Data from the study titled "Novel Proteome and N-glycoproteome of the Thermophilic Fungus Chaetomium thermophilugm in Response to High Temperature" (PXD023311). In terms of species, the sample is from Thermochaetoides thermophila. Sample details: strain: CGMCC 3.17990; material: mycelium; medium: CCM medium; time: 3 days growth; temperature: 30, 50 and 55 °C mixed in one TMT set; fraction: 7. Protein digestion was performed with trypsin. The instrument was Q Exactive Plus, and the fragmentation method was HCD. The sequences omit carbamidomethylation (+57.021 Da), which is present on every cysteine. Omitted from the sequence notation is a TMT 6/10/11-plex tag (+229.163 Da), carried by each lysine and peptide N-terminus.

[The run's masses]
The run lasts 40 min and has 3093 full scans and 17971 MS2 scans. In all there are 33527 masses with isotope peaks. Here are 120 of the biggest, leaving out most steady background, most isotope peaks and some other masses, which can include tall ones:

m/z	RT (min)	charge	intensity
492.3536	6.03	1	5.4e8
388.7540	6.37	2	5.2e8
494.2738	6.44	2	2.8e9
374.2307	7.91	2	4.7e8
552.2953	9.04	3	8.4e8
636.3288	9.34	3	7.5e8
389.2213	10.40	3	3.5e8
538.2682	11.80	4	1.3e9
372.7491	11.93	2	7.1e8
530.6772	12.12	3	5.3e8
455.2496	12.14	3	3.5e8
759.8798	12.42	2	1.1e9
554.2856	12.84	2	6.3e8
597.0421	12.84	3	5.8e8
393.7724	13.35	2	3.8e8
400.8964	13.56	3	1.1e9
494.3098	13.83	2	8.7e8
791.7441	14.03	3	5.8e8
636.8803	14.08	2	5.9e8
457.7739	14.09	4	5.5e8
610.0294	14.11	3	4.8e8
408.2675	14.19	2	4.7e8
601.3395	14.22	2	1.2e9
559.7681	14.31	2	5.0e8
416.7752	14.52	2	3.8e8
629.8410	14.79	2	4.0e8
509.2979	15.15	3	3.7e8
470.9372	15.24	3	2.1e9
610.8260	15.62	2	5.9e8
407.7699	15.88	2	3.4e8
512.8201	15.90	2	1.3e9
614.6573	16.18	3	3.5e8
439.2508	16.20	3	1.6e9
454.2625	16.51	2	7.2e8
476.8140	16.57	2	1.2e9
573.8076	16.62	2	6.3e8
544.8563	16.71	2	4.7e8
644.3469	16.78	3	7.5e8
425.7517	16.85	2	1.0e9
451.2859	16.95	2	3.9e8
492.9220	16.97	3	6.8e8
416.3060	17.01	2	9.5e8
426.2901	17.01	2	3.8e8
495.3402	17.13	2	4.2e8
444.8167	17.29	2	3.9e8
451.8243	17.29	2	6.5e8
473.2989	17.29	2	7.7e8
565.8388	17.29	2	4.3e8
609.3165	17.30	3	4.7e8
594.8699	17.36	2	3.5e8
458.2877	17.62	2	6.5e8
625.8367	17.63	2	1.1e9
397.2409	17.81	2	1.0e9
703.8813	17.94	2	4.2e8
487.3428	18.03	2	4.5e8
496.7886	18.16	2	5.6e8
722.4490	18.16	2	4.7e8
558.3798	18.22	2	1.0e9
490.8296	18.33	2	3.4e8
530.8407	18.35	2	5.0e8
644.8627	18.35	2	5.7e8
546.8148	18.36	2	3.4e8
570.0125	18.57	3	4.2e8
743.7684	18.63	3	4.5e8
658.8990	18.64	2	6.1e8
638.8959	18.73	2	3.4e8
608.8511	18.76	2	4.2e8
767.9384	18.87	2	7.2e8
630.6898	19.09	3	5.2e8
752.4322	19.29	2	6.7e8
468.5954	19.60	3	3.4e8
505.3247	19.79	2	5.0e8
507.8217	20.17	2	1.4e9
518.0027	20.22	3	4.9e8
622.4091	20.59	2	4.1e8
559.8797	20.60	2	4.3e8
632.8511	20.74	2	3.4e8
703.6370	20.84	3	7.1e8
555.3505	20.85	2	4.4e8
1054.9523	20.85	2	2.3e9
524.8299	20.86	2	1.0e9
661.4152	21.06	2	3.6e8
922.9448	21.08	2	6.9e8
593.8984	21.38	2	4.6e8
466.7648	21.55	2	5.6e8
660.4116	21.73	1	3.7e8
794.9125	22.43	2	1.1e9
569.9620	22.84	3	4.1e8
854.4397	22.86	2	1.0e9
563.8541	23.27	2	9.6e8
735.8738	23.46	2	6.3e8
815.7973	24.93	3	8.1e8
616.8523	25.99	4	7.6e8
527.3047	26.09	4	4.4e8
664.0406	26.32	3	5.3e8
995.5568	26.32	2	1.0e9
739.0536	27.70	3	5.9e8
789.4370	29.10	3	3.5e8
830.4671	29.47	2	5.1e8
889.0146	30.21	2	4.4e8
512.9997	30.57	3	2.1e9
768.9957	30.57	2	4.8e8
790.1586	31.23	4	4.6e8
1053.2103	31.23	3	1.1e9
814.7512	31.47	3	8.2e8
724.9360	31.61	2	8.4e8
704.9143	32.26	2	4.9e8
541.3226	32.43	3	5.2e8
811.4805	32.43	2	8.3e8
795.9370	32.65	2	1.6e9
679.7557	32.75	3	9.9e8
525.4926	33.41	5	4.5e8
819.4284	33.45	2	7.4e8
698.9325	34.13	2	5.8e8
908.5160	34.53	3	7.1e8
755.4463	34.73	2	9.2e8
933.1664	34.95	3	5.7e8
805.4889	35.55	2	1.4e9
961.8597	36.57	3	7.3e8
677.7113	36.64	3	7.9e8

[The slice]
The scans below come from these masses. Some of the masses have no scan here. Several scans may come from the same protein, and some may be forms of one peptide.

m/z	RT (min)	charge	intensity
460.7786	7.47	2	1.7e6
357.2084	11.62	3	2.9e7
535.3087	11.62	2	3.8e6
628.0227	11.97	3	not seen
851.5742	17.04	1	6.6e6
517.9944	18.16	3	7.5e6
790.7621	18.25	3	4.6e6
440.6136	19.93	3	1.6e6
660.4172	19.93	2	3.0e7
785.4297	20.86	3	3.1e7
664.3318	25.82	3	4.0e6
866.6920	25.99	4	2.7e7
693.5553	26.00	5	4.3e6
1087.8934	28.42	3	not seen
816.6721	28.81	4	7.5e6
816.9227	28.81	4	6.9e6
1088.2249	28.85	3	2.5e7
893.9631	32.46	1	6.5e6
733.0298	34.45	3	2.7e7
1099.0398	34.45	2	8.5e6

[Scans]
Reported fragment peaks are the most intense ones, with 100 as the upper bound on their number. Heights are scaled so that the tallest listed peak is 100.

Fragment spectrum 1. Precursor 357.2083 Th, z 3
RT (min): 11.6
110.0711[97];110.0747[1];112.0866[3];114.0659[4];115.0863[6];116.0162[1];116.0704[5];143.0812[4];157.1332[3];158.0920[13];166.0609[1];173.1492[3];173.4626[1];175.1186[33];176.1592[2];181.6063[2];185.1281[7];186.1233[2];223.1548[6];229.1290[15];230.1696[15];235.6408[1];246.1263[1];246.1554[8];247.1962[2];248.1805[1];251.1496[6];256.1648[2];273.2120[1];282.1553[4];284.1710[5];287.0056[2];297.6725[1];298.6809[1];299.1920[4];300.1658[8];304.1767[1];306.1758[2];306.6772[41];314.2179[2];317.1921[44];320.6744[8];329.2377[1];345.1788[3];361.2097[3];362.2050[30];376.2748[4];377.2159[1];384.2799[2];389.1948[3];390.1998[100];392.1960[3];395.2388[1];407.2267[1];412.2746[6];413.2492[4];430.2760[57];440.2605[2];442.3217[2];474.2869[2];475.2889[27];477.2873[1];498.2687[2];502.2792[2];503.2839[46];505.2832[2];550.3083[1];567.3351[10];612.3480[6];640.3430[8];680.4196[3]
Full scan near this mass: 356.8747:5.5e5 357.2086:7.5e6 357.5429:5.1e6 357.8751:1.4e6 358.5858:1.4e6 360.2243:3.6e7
Peak annotations:
- 175.1186: y(1) +R
- 246.1554: y(2) +A
- 317.1921: y(3) +A
- 430.2760: y(4) +L
- 567.3351: y(5) +H
- 284.1710: y(5)++
- 680.4196: y(6) +L
- 390.1998: b(1) +C
- 503.2839: b(2) +L
- 640.3430: b(3) +H
- 320.6744: b(3)++
- 377.2159: b(4)++ +L
- 158.0920: y(1)-NH3
- 229.1290: y(2)-NH3
- 300.1658: y(3)-NH3
- 413.2492: y(4)-NH3
- 550.3083: y(5)-NH3
- 362.2050: a(1)
- 475.2889: a(2)
- 612.3480: a(3)
- 115.0863: internal AA-CO
- 143.0812: internal AA
- 157.1332: internal LA-CO
- 185.1281: internal LA
- 223.1548: internal LH-CO
- 251.1496: internal LH
- 256.1648: internal LAA
- 110.0711: imm(H)
- 112.0866: imm(R-NH3)
- 230.1696: intact tag
Interpretation: CLHLAAR (firm, 99%)
Protein: Nucleoporin NUP57 (NUP57, G0S0R2, Chaetomium thermophilum)

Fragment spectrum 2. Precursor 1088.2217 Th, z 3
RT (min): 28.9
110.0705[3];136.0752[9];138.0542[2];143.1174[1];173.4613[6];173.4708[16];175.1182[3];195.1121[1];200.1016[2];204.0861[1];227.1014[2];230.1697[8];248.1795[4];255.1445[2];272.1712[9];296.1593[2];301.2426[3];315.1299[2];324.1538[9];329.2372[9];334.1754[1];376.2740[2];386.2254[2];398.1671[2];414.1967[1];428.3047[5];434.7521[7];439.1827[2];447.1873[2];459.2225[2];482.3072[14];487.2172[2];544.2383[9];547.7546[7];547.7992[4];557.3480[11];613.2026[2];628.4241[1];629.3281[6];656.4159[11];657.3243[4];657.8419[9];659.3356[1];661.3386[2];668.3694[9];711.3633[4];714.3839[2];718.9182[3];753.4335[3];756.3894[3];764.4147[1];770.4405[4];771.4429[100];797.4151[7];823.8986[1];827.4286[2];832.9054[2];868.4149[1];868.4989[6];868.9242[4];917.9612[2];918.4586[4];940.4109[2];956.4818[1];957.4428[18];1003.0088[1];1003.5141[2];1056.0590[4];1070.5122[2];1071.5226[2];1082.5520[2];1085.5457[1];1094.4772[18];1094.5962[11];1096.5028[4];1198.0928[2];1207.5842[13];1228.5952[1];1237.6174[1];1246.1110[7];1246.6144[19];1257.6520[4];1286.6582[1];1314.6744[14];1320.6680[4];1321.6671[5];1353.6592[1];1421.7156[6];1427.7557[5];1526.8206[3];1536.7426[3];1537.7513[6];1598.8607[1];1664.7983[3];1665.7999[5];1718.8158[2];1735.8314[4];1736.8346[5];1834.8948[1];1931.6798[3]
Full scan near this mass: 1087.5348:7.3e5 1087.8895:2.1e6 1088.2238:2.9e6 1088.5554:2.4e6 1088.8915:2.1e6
Peak annotations:
- 175.1182: y(1) +R
- 272.1712: y(2) +P
- 482.3072: y(4) +PI
- 668.3694: y(6) +GE
- 797.4151: y(7) +E
- 957.4428: y(8) +C
- 547.7546: y(9)++ +H
- 1207.5842: y(10) +I
- 1320.6680: y(11) +I
- 1421.7156: y(12) +T
- 711.3633: y(12)++
- 1536.7426: y(13) +D
- 1664.7983: y(14) +Q
- 832.9054: y(14)++
- 1735.8314: y(15) +A
- 868.4149: y(15)++
- 1834.8948: y(16) +V
- 917.9612: y(16)++
- 1003.0088: y(18)++ +GI
- 1246.1110: y(22)++
- 329.2372: b(1) +V
- 428.3047: b(2) +V
- 557.3480: b(3) +E
- 656.4159: b(4) +V
- 771.4429: b(5) +D
- 868.4989: b(6) +P
- 1094.5962: b(8) +PE
- 1257.6520: b(9) +Y
- 1314.6744: b(10) +G
- 1427.7557: b(11) +I
- 1526.8206: b(12) +V
- 255.1445: y(2)-NH3
- 940.4109: y(8)-NH3
- 823.8986: y(14)-H2O++
- 1718.8158: y(15)-NH3
- 753.4335: b(5)-H2O
- 301.2426: a(1)
- 628.4241: a(4)
- 195.1121: internal PP
- 200.1016: internal AQ
- 227.1014: internal PE
- 315.1299: internal AQD
- 324.1538: internal PPE
- 334.1754: internal YGI
- 414.1967: internal VAQD
- 439.1827: internal DPPE
- 447.1873: internal PEYG
- 487.2172: internal PPEY
- 544.2383: internal PPEYG
- 657.3243: internal PPEYGI
- 659.3356: internal PEYGIV
- 110.0705: imm(H)
- 136.0752: imm(Y)
- 230.1697: intact tag
- 868.9242: y(15)++ isotope
- 918.4586: y(16)++ isotope
- 1003.5141: y(18)++ isotope
- 1246.6144: y(22)++ isotope
- 1321.6671: y(11) isotope
- 1537.7513: y(13) isotope
- 1665.7999: y(14) isotope
- 1736.8346: y(15) isotope
Interpretation: VVEVDPPEYGIVAQDTIIHCEGEPIPR picked at isotope +1 (good, 90%)
Protein: Putative cell division control protein (CTHT_0027280, G0S6Y2, Chaetomium thermophilum)

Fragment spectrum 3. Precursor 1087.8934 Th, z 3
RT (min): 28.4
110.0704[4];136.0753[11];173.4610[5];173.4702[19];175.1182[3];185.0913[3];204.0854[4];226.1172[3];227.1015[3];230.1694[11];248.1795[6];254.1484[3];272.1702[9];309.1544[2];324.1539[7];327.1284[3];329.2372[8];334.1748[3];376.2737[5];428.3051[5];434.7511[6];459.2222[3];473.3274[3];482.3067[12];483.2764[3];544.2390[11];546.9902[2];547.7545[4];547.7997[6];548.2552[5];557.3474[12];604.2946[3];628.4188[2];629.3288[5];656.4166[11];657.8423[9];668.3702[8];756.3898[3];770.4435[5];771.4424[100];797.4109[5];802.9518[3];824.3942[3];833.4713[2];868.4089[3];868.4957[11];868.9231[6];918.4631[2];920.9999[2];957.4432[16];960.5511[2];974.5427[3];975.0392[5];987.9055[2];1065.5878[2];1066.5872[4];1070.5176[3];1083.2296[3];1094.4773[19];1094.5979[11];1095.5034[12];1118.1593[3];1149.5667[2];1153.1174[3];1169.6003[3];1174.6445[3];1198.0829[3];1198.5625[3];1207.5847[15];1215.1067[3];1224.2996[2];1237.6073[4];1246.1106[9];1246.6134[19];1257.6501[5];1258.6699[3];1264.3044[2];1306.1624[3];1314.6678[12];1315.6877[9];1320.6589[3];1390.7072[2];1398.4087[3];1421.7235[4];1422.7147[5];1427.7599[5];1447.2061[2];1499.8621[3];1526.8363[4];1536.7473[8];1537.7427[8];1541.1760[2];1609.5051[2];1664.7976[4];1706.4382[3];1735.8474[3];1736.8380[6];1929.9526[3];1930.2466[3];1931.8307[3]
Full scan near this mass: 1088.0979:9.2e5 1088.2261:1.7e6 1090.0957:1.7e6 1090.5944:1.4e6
Peak annotations:
- 175.1182: y(1) +R
- 272.1702: y(2) +P
- 482.3067: y(4) +PI
- 668.3702: y(6) +GE
- 797.4109: y(7) +E
- 957.4432: y(8) +C
- 547.7545: y(9)++ +H
- 1207.5847: y(10) +I
- 604.2946: y(10)++
- 1320.6589: y(11) +I
- 1421.7235: y(12) +T
- 1536.7473: y(13) +D
- 1664.7976: y(14) +Q
- 1735.8474: y(15) +A
- 1246.1106: y(22)++
- 329.2372: b(1) +V
- 428.3051: b(2) +V
- 557.3474: b(3) +E
- 656.4166: b(4) +V
- 771.4424: b(5) +D
- 868.4957: b(6) +P
- 1094.5979: b(8) +PE
- 1257.6501: b(9) +Y
- 1314.6678: b(10) +G
- 1427.7599: b(11) +I
- 1526.8363: b(12) +V
- 1153.1174: b(19)++
- 824.3942: y(14)-NH3++
- 1237.6073: y(22)-NH3++
- 628.4188: a(4)
- 1066.5872: a(8)
- 227.1015: internal PE
- 324.1539: internal PPE
- 334.1748: internal YGI
- 544.2390: internal PPEYG
- 110.0704: imm(H)
- 136.0753: imm(Y)
- 230.1694: intact tag
- 548.2552: y(9)++ isotope
- 1246.6134: y(22)++ isotope
- 1422.7147: y(12) isotope
- 1537.7427: y(13) isotope
Interpretation: VVEVDPPEYGIVAQDTIIHCEGEPIPR (firm, 99%)
Protein: Putative cell division control protein (CTHT_0027280, G0S6Y2, Chaetomium thermophilum)

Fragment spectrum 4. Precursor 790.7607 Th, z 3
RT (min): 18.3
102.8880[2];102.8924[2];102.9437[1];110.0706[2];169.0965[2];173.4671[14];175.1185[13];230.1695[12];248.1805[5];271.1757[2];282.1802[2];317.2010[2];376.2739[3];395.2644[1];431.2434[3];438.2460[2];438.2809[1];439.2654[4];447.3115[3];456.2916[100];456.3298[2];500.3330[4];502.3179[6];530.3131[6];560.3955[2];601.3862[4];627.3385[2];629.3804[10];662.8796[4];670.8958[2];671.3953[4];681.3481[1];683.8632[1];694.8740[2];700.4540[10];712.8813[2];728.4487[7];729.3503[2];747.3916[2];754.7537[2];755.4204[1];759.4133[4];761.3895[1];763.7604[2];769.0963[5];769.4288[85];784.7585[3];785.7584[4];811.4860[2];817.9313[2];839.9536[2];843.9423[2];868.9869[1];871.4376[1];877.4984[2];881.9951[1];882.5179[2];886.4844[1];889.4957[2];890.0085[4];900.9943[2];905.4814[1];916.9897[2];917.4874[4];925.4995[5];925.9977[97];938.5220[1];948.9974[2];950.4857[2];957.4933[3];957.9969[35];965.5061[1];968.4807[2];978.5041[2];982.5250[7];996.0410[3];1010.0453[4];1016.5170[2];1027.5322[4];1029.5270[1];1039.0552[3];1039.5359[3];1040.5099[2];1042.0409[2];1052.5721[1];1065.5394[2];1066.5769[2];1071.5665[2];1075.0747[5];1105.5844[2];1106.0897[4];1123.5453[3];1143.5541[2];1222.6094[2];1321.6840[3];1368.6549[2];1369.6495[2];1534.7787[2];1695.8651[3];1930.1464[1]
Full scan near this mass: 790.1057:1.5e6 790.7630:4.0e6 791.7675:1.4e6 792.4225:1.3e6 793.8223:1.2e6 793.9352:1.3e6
Peak annotations:
- 175.1185: y(1) +R
- 456.2916: y(4) +PAL
- 982.5250: y(9)
- 712.8813: y(13)++
- 1027.5322: y(19)++
- 317.2010: b(1) +S
- 431.2434: b(2) +N
- 530.3131: b(3) +V
- 629.3804: b(4) +V
- 728.4487: b(5) +V
- 694.8740: b(11)++
- 843.9423: b(14)++ +PNS
- 957.9969: b(16)++ +ID
- 1042.0409: b(18)++ +PA
- 271.1757: y(2)-NH3
- 438.2809: y(4)-H2O
- 439.2654: y(4)-NH3
- 965.5061: y(9)-NH3
- 811.4860: b(6)-CH4SO
- 882.5179: b(7)-CH4SO
- 948.9974: b(16)-H2O++
- 502.3179: a(3)
- 601.3862: a(4)
- 700.4540: a(5)
- 769.4288: precursor-CH4SO+++
- 784.7585: precursor-H2O+++
- 282.1802: internal PAL
- 230.1695: intact tag
Interpretation: SNVVVM(+15.99)AATNRPNSIDPALR (firm, 99%)
Protein: Putative cell division control protein (CTHT_0027280, G0S6Y2, Chaetomium thermophilum)

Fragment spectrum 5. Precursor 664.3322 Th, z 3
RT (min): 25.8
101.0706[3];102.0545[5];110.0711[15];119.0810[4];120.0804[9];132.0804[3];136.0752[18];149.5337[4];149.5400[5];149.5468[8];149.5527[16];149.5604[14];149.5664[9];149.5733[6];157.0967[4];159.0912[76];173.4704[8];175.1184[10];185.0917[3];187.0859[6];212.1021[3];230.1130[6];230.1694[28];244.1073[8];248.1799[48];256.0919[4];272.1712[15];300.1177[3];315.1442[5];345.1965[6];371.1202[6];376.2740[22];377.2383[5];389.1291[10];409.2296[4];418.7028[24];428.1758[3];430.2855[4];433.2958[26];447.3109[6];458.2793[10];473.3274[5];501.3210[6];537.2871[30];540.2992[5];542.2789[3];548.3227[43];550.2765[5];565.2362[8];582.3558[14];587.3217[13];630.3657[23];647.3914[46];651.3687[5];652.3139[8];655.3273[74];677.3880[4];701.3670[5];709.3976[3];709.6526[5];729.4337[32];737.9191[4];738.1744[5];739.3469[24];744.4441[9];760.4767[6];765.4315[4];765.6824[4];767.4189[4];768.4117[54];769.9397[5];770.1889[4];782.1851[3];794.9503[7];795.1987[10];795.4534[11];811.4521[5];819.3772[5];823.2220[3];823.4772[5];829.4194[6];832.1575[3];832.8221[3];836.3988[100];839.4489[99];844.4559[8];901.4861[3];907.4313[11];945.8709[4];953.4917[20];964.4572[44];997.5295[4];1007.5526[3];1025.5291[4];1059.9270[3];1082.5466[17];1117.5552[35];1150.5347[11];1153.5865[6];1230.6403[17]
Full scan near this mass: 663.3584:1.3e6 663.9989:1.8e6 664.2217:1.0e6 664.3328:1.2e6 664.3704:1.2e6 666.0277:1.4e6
Peak annotations:
- 175.1184: y(1) +R
- 272.1712: y(2) +P
- 409.2296: y(3) +H
- 537.2871: y(4) +Q
- 652.3139: y(5) +D
- 739.3469: y(6) +S
- 836.3988: y(7) +P
- 418.7028: y(7)++
- 907.4313: y(8) +A
- 964.4572: y(9) +G
- 1150.5347: y(10) +W
- 377.2383: b(1) +F
- 540.2992: b(2) +Y
- 655.3273: b(3) +D
- 768.4117: b(4) +I
- 839.4489: b(5) +A
- 1025.5291: b(6) +W
- 1082.5466: b(7) +G
- 1153.5865: b(8) +A
- 819.3772: y(7)-NH3
- 811.4521: a(5)
- 997.5295: a(6)
- 157.0967: internal PS-CO
- 185.0917: internal PS
- 244.1073: internal WG
- 300.1177: internal PSD
- 315.1442: internal AWG
- 428.1758: internal PSDQ
- 565.2362: internal PSDQH
- 101.0706: imm(Q)
- 110.0711: imm(H)
- 120.0804: imm(F)
- 136.0752: imm(Y)
- 159.0912: imm(W)
- 230.1694: intact tag
Interpretation: FYDIAWGAPSDQHPR picked at isotope +2 (firm, 99%)
Protein: Protein transport protein SEC31 (CTHT_0002660, G0RZE3, Chaetomium thermophilum)

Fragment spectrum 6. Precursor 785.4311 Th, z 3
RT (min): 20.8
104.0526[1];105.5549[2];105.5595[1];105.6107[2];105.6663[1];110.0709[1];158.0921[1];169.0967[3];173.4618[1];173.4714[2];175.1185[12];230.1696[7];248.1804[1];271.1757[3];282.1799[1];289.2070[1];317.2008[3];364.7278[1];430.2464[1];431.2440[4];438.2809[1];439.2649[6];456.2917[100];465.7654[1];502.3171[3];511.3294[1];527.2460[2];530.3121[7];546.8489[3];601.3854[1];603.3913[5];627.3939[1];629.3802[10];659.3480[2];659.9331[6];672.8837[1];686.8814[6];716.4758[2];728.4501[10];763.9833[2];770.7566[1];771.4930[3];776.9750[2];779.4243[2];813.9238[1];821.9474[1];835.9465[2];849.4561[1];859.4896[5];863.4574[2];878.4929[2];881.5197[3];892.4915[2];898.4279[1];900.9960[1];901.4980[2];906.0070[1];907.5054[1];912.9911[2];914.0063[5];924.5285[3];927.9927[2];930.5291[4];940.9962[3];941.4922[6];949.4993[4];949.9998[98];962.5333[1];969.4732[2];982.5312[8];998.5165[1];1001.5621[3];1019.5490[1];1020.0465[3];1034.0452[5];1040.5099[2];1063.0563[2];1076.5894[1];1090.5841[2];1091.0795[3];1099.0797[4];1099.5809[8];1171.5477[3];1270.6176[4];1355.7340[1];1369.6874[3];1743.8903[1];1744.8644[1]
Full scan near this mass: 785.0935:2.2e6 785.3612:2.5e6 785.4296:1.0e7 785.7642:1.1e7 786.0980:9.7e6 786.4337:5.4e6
Against scan 4, this peptide measures about 15.99 Da lighter. Recurring here: scan 4's b(1), b(2), b(3), b(4), b(5), y(1), y(4) and y(9). Moved by the same mass, divided by the ion's charge: that scan's b(11)++ to 686.8814, b(14)++ to 835.9465, b(16)++ to 949.9998, b(18)++ to 1034.0452, y(19)++ to 1019.5490.
Peak annotations:
- 175.1185: y(1) +R
- 456.2917: y(4) +PAL
- 982.5312: y(9)
- 813.9238: y(15)++
- 863.4574: y(16)++ +V
- 912.9911: y(17)++ +V
- 962.5333: y(18)++ +V
- 1019.5490: y(19)++ +N
- 317.2008: b(1) +S
- 431.2440: b(2) +N
- 530.3121: b(3) +V
- 629.3802: b(4) +V
- 728.4501: b(5) +V
- 859.4896: b(6) +M
- 930.5291: b(7) +A
- 1001.5621: b(8) +A
- 686.8814: b(11)++ +TNR
- 835.9465: b(14)++ +PNS
- 892.4915: b(15)++ +I
- 949.9998: b(16)++ +D
- 998.5165: b(17)++ +P
- 1034.0452: b(18)++ +A
- 1090.5841: b(19)++ +L
- 158.0921: y(1)-NH3
- 271.1757: y(2)-NH3
- 438.2809: y(4)-H2O
- 439.2649: y(4)-NH3
- 1355.7340: b(11)-NH3
- 940.9962: b(16)-H2O++
- 941.4922: b(16)-NH3++
- 289.2070: a(1)
- 502.3171: a(3)
- 601.3854: a(4)
- 779.4243: precursor-H2O+++
- 169.0967: internal PA
- 282.1799: internal PAL
- 527.2460: internal PNSID
- 104.0526: imm(M)
- 230.1696: intact tag
- 1020.0465: y(19)++ isotope
- 1091.0795: b(19)++ isotope
Interpretation: SNVVVMAATNRPNSIDPALR (firm, 99%)
Protein: Putative cell division control protein (CTHT_0027280, G0S6Y2, Chaetomium thermophilum)

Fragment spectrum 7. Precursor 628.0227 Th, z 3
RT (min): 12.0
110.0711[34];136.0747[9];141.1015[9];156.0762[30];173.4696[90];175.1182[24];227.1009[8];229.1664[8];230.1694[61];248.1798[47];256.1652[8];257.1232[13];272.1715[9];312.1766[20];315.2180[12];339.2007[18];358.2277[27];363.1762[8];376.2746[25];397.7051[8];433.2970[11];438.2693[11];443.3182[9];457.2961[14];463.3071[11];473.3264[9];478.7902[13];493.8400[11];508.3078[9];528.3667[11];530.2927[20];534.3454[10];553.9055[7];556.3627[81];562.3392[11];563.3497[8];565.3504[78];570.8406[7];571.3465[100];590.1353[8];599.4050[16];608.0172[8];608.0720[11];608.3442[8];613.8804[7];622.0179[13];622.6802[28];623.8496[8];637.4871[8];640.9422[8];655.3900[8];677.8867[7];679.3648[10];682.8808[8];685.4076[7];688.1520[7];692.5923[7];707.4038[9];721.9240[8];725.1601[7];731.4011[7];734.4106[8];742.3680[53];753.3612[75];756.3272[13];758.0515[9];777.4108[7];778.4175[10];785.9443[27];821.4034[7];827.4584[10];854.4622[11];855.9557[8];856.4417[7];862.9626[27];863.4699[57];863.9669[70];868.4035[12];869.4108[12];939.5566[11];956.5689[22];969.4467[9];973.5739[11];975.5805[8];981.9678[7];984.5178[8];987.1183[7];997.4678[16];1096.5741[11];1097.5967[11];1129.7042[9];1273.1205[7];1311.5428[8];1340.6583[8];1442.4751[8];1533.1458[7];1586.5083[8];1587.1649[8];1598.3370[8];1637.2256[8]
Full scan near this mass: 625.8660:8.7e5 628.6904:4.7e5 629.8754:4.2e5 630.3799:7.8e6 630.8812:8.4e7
Peak annotations:
- 175.1182: y(1) +R
- 312.1766: y(2) +H
- 753.3612: y(7)
- 868.4035: y(8) +D
- 969.4467: y(9) +T
- 1129.7042: b(6)
- 565.3504: b(6)++
- 613.8804: b(7)++ +P
- 785.9443: b(11)++
- 854.4622: b(12)++ +H
- 622.0179: precursor-H2O+++
- 110.0711: imm(H)
- 230.1694: intact tag
- 869.4108: y(8) isotope
Interpretation: KVNLTDPSGAEHR (tentative, 45%); else something else (tentative, 55%)
Protein: Putative cell division control protein (CTHT_0027280, G0S6Y2, Chaetomium thermophilum), if the peptide is right

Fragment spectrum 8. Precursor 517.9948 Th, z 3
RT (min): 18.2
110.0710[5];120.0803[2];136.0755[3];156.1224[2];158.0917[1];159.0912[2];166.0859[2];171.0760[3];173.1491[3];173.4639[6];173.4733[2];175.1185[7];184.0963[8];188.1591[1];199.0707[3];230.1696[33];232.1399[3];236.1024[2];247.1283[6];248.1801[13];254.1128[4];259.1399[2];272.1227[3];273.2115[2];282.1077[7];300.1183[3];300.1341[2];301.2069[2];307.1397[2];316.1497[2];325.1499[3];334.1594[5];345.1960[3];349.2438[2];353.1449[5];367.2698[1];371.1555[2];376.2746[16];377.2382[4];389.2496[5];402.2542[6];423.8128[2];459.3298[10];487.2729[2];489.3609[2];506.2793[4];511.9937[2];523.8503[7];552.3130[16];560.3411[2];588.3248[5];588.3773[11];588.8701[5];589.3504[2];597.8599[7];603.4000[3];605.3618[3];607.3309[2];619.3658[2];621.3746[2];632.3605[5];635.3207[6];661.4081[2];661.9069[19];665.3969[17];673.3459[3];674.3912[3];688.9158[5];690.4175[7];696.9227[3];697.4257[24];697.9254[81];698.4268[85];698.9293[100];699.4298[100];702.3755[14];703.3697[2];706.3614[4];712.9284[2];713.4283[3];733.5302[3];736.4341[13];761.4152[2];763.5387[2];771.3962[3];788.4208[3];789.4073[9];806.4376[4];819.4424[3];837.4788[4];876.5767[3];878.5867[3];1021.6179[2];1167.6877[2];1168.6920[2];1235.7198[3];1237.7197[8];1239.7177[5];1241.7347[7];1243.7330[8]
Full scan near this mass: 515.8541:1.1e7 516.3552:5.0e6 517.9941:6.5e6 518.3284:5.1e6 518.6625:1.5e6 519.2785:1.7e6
Peak annotations:
- 376.2746: y(1) +K
- 733.5302: y(2) +K
- 367.2698: y(2)++
- 423.8128: y(3)++ +I
- 459.3298: y(4)++ +A
- 523.8503: y(5)++ +E
- 588.3773: y(6)++ +E
- 377.2382: b(1) +F
- 506.2793: b(2) +E
- 635.3207: b(3) +E
- 706.3614: b(4) +A
- 819.4424: b(5) +I
- 349.2438: a(1)
- 607.3309: a(3)
- 511.9937: precursor-H2O+++
- 120.0803: imm(F)
- 230.1696: intact tag
Interpretation: FEEAIKK (good, 90%)
Protein: Protein transport protein SEC31 (CTHT_0002660, G0RZE3, Chaetomium thermophilum)

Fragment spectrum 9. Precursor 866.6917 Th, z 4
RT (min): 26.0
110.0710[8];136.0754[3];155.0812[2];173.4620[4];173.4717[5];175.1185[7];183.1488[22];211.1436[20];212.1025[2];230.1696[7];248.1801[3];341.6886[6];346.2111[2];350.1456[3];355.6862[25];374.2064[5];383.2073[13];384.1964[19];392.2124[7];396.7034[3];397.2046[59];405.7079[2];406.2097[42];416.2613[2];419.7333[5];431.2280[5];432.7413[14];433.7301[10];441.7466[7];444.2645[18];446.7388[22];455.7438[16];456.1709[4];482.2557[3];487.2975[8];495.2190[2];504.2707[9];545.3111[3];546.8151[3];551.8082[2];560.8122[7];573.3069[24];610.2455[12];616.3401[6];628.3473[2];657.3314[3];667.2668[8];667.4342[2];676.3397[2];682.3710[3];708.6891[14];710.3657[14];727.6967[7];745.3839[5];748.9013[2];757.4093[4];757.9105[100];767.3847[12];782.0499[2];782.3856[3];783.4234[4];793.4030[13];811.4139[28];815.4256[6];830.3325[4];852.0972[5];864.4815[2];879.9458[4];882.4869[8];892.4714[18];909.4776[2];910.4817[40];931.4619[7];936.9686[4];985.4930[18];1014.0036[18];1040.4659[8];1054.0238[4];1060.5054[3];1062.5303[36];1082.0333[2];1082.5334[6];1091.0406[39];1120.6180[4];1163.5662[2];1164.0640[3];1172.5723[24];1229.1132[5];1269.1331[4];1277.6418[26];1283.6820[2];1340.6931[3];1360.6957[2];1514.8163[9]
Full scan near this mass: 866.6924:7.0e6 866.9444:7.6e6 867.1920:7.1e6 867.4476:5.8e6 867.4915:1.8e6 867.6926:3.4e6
Peak annotations:
- 175.1185: y(1) +R
- 416.2613: y(3) +LQ
- 487.2975: y(4) +A
- 616.3401: y(5) +E
- 745.3839: y(6) +E
- 931.4619: y(7) +W
- 1060.5054: y(8) +E
- 1514.8163: y(10) +PK
- 757.9105: y(10)++
- 815.4256: y(11)++ +D
- 879.9458: y(12)++ +E
- 936.9686: y(13)++ +N
- 985.4930: y(14)++ +P
- 657.3314: y(14)+++
- 1014.0036: y(15)++ +G
- 676.3397: y(15)+++
- 1062.5303: y(16)++ +P
- 708.6891: y(16)+++
- 1091.0406: y(17)++ +G
- 727.6967: y(17)+++
- 1172.5723: y(18)++ +Y
- 782.0499: y(18)+++
- 1229.1132: y(19)++ +L
- 1277.6418: y(20)++ +P
- 852.0972: y(20)+++
- 444.2645: b(2) +VD
- 573.3069: b(3) +E
- 710.3657: b(4) +H
- 355.6862: b(4)++
- 811.4139: b(5) +T
- 406.2097: b(5)++
- 910.4817: b(6) +V
- 455.7438: b(6)++
- 504.2707: b(7)++ +P
- 1120.6180: b(8) +L
- 560.8122: b(8)++
- 1283.6820: b(9) +Y
- 1340.6931: b(10) +G
- 748.9013: y(10)-H2O++
- 1054.0238: y(16)-NH3++
- 1082.0333: y(17)-H2O++
- 1082.5334: y(17)-NH3++
- 1163.5662: y(18)-H2O++
- 1164.0640: y(18)-NH3++
- 1269.1331: y(20)-NH3++
- 793.4030: b(5)-H2O
- 397.2046: b(5)-H2O++
- 892.4714: b(6)-H2O
- 446.7388: b(6)-H2O++
- 551.8082: b(8)-H2O++
- 545.3111: a(3)
- 682.3710: a(4)
- 783.4234: a(5)
- 882.4869: a(6)
- 155.0812: internal GP
- 183.1488: internal PL-CO
- 211.1436: internal PL
- 212.1025: internal PN
- 374.2064: internal PLY
- 431.2280: internal PLYG
- 456.1709: internal PNED
- 495.2190: internal PGPNE
- 610.2455: internal PGPNED
- 110.0710: imm(H)
- 136.0754: imm(Y)
- 230.1696: intact tag
- 782.3856: y(18)+++ isotope
Interpretation: VDEHTVPLYGPGPNEDPKEWEEALQR (firm, 99%)
Protein: Nucleoporin NUP57 (NUP57, G0S0R2, Chaetomium thermophilum)

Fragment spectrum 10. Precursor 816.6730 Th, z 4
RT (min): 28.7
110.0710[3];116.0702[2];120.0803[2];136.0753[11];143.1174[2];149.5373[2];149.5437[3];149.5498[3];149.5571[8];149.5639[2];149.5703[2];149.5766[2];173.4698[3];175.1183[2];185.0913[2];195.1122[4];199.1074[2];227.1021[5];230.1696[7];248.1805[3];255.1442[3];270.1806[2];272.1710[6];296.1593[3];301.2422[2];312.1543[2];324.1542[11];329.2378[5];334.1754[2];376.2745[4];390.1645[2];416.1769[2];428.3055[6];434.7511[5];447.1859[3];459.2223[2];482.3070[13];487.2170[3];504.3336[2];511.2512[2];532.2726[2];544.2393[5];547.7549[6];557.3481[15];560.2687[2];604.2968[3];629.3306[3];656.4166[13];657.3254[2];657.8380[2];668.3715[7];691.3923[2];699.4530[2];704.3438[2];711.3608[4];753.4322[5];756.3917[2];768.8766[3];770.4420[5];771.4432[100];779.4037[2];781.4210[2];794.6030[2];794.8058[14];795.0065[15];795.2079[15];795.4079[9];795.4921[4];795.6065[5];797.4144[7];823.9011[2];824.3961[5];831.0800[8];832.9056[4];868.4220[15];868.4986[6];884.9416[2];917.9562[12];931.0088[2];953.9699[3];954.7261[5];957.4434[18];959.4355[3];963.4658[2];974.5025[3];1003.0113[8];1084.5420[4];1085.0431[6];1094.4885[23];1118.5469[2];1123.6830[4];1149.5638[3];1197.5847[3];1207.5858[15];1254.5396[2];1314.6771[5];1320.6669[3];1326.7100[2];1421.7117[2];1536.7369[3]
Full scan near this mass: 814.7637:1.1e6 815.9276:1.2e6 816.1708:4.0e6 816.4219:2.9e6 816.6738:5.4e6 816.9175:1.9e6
Peak annotations:
- 175.1183: y(1) +R
- 272.1710: y(2) +P
- 482.3070: y(4) +PI
- 668.3715: y(6) +GE
- 797.4144: y(7) +E
- 957.4434: y(8) +C
- 547.7549: y(9)++ +H
- 1207.5858: y(10) +I
- 604.2968: y(10)++
- 1320.6669: y(11) +I
- 1421.7117: y(12) +T
- 711.3608: y(12)++
- 1536.7369: y(13) +D
- 768.8766: y(13)++
- 832.9056: y(14)++ +Q
- 868.4220: y(15)++ +A
- 917.9562: y(16)++ +V
- 974.5025: y(17)++ +I
- 1003.0113: y(18)++ +G
- 1084.5420: y(19)++ +Y
- 1197.5847: y(21)++ +PE
- 831.0800: y(22)+++ +P
- 329.2378: b(1) +V
- 428.3055: b(2) +V
- 557.3481: b(3) +E
- 656.4166: b(4) +V
- 771.4432: b(5) +D
- 868.4986: b(6) +P
- 1314.6771: b(10)
- 255.1442: y(2)-NH3
- 779.4037: y(7)-H2O
- 823.9011: y(14)-H2O++
- 824.3961: y(14)-NH3++
- 753.4322: b(5)-H2O
- 301.2422: a(1)
- 195.1122: internal PP
- 199.1074: internal PE-CO
- 227.1021: internal PE
- 270.1806: internal GIV
- 312.1543: internal VDP
- 324.1542: internal PPE
- 334.1754: internal YGI
- 390.1645: internal PEY
- 416.1769: internal AQDT
- 447.1859: internal PEYG
- 487.2170: internal PPEY
- 544.2393: internal PPEYG
- 560.2687: internal PEYGI
- 657.3254: internal PPEYGI
- 110.0710: imm(H)
- 136.0753: imm(Y)
- 230.1696: intact tag
- 1085.0431: y(19)++ isotope
Interpretation: VVEVDPPEYGIVAQDTIIHCEGEPIPR picked at isotope +2 (firm, 99%)
Protein: Putative cell division control protein (CTHT_0027280, G0S6Y2, Chaetomium thermophilum)

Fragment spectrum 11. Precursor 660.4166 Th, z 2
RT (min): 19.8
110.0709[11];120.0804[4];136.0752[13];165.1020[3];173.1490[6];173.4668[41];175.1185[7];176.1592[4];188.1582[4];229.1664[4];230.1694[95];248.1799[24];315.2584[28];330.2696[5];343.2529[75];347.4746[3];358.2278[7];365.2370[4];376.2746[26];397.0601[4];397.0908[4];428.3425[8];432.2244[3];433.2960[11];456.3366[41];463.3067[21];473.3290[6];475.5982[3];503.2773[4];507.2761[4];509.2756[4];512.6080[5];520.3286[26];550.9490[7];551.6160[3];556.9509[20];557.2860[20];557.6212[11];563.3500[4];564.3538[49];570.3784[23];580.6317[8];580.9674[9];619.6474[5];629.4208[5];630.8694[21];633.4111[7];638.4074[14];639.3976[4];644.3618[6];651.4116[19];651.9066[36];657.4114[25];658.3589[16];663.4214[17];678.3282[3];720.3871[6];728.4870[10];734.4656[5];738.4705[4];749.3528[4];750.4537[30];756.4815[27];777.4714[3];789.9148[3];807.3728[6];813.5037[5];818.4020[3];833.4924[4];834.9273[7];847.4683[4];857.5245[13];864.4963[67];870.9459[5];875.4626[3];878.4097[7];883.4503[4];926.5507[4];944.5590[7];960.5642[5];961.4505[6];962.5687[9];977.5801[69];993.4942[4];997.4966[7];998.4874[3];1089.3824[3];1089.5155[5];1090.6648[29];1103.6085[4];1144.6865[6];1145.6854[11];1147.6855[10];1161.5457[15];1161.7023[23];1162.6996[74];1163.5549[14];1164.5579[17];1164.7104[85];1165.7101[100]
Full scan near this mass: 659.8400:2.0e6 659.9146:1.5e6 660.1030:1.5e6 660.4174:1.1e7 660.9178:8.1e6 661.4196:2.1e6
Peak annotations:
- 376.2746: y(1) +K
- 463.3067: y(2) +S
- 564.3538: y(3) +T
- 663.4214: y(4) +V
- 750.4537: y(5) +S
- 864.4963: y(6) +N
- 977.5801: y(7) +I
- 343.2529: b(1) +L
- 456.3366: b(2) +I
- 570.3784: b(3) +N
- 657.4114: b(4) +S
- 756.4815: b(5) +V
- 857.5245: b(6) +T
- 944.5590: b(7) +S
- 847.4683: y(6)-NH3
- 639.3976: b(4)-H2O
- 738.4705: b(5)-H2O
- 926.5507: b(7)-H2O
- 315.2584: a(1)
- 428.3425: a(2)
- 629.4208: a(4)
- 728.4870: a(5)
- 651.4116: precursor-H2O++
- 651.9066: precursor-NH3++
- 230.1694: intact tag
Interpretation: LINSVTSK (firm, 99%)
Protein: Protein transport protein SEC31 (CTHT_0002660, G0RZE3, Chaetomium thermophilum)
Likely interfering peptide: QFTNYNFR [z=2] - y(1) 175.1185, b(4) 720.3871, b(5) 883.4503, y(7) 961.4505, b(6) 997.4966

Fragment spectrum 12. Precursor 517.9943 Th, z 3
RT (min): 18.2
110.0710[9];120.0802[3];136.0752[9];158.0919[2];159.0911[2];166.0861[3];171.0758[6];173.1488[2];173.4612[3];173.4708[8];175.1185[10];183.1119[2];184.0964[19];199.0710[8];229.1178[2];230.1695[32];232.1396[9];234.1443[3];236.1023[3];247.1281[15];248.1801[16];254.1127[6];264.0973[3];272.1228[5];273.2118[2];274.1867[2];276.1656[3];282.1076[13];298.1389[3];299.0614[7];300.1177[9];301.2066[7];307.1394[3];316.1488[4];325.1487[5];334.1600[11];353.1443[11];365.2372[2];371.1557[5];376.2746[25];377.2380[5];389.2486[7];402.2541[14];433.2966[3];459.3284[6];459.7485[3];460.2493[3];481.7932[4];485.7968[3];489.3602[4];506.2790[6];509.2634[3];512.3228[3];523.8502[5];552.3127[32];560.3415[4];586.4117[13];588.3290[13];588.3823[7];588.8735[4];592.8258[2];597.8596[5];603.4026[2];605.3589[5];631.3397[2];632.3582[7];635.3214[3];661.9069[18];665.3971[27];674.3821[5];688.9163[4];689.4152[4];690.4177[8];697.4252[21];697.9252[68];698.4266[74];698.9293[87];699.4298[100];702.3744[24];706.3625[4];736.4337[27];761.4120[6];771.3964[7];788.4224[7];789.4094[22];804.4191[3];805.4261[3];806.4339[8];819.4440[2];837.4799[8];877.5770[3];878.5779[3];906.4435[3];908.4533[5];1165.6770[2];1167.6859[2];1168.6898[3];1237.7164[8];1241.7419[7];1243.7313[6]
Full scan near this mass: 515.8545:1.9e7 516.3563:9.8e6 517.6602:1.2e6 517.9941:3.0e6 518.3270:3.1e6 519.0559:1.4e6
Same precursor as scan 8 and at about the same time. Shared peaks include scan 8's b(1), b(2), b(3), b(4), b(5), y(1), y(4)++ and y(5)++.
Peak annotations:
- 376.2746: y(1) +K
- 459.3284: y(4)++ +AIK
- 523.8502: y(5)++ +E
- 377.2380: b(1) +F
- 506.2790: b(2) +E
- 635.3214: b(3) +E
- 706.3625: b(4) +A
- 819.4440: b(5) +I
- 512.3228: precursor-NH3+++
- 120.0802: imm(F)
- 230.1695: intact tag
Interpretation: FEEAIKK (good, 90%)
Protein: Protein transport protein SEC31 (CTHT_0002660, G0RZE3, Chaetomium thermophilum)

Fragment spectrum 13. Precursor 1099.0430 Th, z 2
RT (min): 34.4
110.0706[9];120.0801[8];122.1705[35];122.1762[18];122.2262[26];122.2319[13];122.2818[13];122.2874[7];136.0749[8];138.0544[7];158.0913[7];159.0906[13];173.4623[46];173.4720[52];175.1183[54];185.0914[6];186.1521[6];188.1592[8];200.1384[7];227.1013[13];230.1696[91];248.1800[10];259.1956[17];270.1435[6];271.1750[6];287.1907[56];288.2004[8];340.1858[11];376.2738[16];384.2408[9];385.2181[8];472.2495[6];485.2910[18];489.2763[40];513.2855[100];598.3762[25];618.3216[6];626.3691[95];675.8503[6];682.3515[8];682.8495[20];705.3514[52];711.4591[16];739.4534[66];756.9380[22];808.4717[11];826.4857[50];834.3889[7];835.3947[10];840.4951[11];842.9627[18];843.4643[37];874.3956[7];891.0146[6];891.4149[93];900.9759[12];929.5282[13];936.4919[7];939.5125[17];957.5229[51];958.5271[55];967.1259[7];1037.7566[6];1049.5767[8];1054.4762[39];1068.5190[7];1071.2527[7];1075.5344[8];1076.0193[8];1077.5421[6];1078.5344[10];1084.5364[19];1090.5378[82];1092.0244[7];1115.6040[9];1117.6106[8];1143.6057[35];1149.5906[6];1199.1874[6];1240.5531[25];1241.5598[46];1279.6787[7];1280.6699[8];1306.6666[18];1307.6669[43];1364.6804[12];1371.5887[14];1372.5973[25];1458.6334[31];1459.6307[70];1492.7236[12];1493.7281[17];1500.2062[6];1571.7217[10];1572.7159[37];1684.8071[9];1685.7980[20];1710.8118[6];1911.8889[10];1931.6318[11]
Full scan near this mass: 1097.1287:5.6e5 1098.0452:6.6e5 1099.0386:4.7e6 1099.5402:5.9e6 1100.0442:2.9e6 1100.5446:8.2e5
Peak annotations:
- 175.1183: y(1) +R
- 288.2004: y(2) +I
- 489.2763: y(4) +SN
- 618.3216: y(5) +E
- 705.3514: y(6) +S
- 834.3889: y(7) +E
- 891.4149: y(8) +G
- 1240.5531: y(10) +W(+15.99)F
- 1371.5887: y(11) +M
- 1458.6334: y(12) +S
- 1571.7217: y(13) +L
- 1684.8071: y(14) +L
- 287.1907: b(1) +G
- 384.2408: b(2) +P
- 513.2855: b(3) +E
- 626.3691: b(4) +L
- 739.4534: b(5) +L
- 826.4857: b(6) +S
- 957.5229: b(7) +M
- 1306.6666: b(9) +W(+15.99)F
- 1492.7236: b(11) +GE
- 158.0913: y(1)-NH3
- 271.1750: y(2)-NH3
- 385.2181: y(3)-NH3
- 472.2495: y(4)-NH3
- 874.3956: y(8)-NH3
- 808.4717: b(6)-H2O
- 939.5125: b(7)-H2O
- 259.1956: a(1)
- 485.2910: a(3)
- 598.3762: a(4)
- 711.4591: a(5)
- 929.5282: a(7)
- 1090.5378: precursor-NH3++
- 227.1013: internal PE
- 340.1858: internal PEL
- 120.0801: imm(F)
- 159.0906: imm(W)
- 230.1696: intact tag
- 958.5271: b(7) isotope
- 1493.7281: b(11) isotope
Interpretation: GPELLSMW(+15.99)FGESESNIR (firm, 98%)
Protein: Putative cell division control protein (CTHT_0027280, G0S6Y2, Chaetomium thermophilum)

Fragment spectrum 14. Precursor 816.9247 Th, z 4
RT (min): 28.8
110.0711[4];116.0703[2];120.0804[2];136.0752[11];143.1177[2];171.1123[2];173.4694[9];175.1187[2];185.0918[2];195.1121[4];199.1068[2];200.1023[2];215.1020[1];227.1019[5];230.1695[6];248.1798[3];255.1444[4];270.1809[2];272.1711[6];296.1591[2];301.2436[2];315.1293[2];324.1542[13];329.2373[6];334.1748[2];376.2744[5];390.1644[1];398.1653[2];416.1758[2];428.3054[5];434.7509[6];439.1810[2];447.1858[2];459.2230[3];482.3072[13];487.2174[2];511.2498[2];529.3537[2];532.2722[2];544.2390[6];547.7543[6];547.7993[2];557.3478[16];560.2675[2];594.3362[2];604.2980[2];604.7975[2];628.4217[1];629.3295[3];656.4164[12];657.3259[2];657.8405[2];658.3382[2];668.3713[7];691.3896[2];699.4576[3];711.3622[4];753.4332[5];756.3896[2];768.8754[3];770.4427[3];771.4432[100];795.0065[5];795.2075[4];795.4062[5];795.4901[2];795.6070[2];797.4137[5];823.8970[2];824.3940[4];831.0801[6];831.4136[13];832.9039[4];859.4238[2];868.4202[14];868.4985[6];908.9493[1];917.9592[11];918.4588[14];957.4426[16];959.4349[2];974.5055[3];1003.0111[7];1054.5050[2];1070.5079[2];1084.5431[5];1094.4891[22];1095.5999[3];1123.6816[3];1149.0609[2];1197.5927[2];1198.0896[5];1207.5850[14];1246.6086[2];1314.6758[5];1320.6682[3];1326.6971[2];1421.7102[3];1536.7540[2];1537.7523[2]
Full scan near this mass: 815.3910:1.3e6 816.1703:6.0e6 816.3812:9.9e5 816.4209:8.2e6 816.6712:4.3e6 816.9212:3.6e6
Peak annotations:
- 175.1187: y(1) +R
- 272.1711: y(2) +P
- 482.3072: y(4) +PI
- 668.3713: y(6) +GE
- 797.4137: y(7) +E
- 957.4426: y(8) +C
- 547.7543: y(9)++ +H
- 1207.5850: y(10) +I
- 604.2980: y(10)++
- 1320.6682: y(11) +I
- 1421.7102: y(12) +T
- 711.3622: y(12)++
- 1536.7540: y(13) +D
- 768.8754: y(13)++
- 832.9039: y(14)++ +Q
- 868.4202: y(15)++ +A
- 917.9592: y(16)++ +V
- 974.5055: y(17)++ +I
- 1003.0111: y(18)++ +G
- 1084.5431: y(19)++ +Y
- 1149.0609: y(20)++ +E
- 1197.5927: y(21)++ +P
- 831.0801: y(22)+++ +P
- 329.2373: b(1) +V
- 428.3054: b(2) +V
- 557.3478: b(3) +E
- 656.4164: b(4) +V
- 771.4432: b(5) +D
- 868.4985: b(6) +P
- 1314.6758: b(10)
- 255.1444: y(2)-NH3
- 823.8970: y(14)-H2O++
- 824.3940: y(14)-NH3++
- 859.4238: y(15)-H2O++
- 908.9493: y(16)-H2O++
- 753.4332: b(5)-H2O
- 301.2436: a(1)
- 529.3537: a(3)
- 628.4217: a(4)
- 143.1177: internal GI-CO
- 171.1123: internal GI
- 195.1121: internal PP
- 199.1068: internal PE-CO
- 200.1023: internal AQ
- 215.1020: internal VD
- 227.1019: internal PE
- 270.1809: internal GIV
- 315.1293: internal AQD
- 324.1542: internal PPE
- 334.1748: internal YGI
- 390.1644: internal PEY
- 416.1758: internal AQDT
- 439.1810: internal DPPE
- 447.1858: internal PEYG
- 487.2174: internal PPEY
- 544.2390: internal PPEYG
- 560.2675: internal PEYGI
- 657.3259: internal PPEYGI
- 110.0711: imm(H)
- 136.0752: imm(Y)
- 230.1695: intact tag
- 604.7975: y(10)++ isotope
- 831.4136: y(22)+++ isotope
- 918.4588: y(16)++ isotope
- 1198.0896: y(21)++ isotope
- 1537.7523: y(13) isotope
Interpretation: VVEVDPPEYGIVAQDTIIHCEGEPIPR picked at isotope +3 (firm, 99%)
Protein: Putative cell division control protein (CTHT_0027280, G0S6Y2, Chaetomium thermophilum)

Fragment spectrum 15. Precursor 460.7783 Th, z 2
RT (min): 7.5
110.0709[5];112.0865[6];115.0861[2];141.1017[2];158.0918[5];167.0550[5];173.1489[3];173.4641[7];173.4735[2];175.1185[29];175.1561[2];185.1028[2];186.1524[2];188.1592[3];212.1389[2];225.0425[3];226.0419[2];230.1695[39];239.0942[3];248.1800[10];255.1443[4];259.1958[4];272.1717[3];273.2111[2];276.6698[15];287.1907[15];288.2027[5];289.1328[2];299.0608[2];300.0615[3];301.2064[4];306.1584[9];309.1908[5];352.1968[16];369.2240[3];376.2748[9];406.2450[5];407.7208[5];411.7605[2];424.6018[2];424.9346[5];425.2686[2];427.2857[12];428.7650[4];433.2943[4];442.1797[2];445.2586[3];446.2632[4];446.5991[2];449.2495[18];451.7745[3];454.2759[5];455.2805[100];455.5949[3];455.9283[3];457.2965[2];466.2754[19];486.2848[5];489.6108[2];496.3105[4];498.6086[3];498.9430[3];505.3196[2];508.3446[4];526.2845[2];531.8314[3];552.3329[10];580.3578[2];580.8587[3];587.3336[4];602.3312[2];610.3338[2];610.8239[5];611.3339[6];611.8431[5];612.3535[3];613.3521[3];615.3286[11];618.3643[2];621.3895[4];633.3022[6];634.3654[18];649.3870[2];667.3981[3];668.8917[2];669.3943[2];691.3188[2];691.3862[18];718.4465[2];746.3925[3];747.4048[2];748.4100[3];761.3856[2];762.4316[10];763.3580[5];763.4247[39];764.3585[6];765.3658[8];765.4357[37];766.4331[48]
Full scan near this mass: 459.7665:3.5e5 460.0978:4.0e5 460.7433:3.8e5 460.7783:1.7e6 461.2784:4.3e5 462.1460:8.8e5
Peak annotations:
- 175.1185: y(1) +R
- 272.1717: y(2) +P
- 369.2240: y(3) +P
- 466.2754: y(4) +P
- 634.3654: y(6) +PA
- 287.1907: b(1) +G
- 455.2805: b(3) +PA
- 552.3329: b(4) +P
- 649.3870: b(5) +P
- 158.0918: y(1)-NH3
- 255.1443: y(2)-NH3
- 352.1968: y(3)-NH3
- 449.2495: y(4)-NH3
- 259.1958: a(1)
- 427.2857: a(3)
- 621.3895: a(5)
- 451.7745: precursor-H2O++
- 112.0865: imm(R-NH3)
- 230.1695: intact tag
Interpretation: GPAPPPR (firm, 98%)
Protein: Protein transport protein SEC31 (CTHT_0002660, G0RZE3, Chaetomium thermophilum)

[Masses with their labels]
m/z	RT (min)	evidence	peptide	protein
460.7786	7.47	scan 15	GPAPPPR	Protein transport protein SEC31 (G0RZE3)
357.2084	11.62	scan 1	CLHLAAR	NUP57
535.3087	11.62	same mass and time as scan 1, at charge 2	CLHLAAR	NUP57
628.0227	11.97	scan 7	KVNLTDPSGAEHR (only a guess)	Putative cell division control protein (G0S6Y2), if the peptide is right
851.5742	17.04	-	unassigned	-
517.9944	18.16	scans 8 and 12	FEEAIKK	Protein transport protein SEC31 (G0RZE3)
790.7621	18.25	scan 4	SNVVVM(+15.99)AATNRPNSIDPALR	Putative cell division control protein (G0S6Y2)
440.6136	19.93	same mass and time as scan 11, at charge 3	LINSVTSK	Protein transport protein SEC31 (G0RZE3)
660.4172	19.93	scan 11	LINSVTSK	Protein transport protein SEC31 (G0RZE3)
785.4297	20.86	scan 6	SNVVVMAATNRPNSIDPALR	Putative cell division control protein (G0S6Y2)
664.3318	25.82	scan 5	FYDIAWGAPSDQHPR picked at isotope +2	Protein transport protein SEC31 (G0RZE3)
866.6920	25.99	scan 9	VDEHTVPLYGPGPNEDPKEWEEALQR	NUP57
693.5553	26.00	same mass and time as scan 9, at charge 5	VDEHTVPLYGPGPNEDPKEWEEALQR	NUP57
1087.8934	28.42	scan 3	VVEVDPPEYGIVAQDTIIHCEGEPIPR	Putative cell division control protein (G0S6Y2)
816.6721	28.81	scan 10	VVEVDPPEYGIVAQDTIIHCEGEPIPR picked at isotope +2	Putative cell division control protein (G0S6Y2)
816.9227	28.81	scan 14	VVEVDPPEYGIVAQDTIIHCEGEPIPR picked at isotope +3	Putative cell division control protein (G0S6Y2)
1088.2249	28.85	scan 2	VVEVDPPEYGIVAQDTIIHCEGEPIPR picked at isotope +1	Putative cell division control protein (G0S6Y2)
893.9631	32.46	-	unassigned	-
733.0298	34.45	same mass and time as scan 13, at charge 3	GPELLSMW(+15.99)FGESESNIR	Putative cell division control protein (G0S6Y2)
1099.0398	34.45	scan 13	GPELLSMW(+15.99)FGESESNIR	Putative cell division control protein (G0S6Y2)

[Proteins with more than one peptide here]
- Scans 1 and 9: 2 peptides of Nucleoporin NUP57 (NUP57, G0S0R2, Chaetomium thermophilum). These scans cover residues 106-131 and 202-208 of its 326 residues.
- Scans 2, 3, 4, 6, 10, 13 and 14: 3 peptides of Putative cell division control protein (CTHT_0027280, G0S6Y2, Chaetomium thermophilum). These scans cover residues 181-207, 355-374 and 561-577 of its 819 residues. Scan 7 may belong here too.
- Scans 5, 8, 11, 12 and 15: 4 peptides of Protein transport protein SEC31 (CTHT_0002660, G0RZE3, Chaetomium thermophilum). These scans cover residues 71-85, 419-425, 608-615 and 960-966 of its 1235 residues.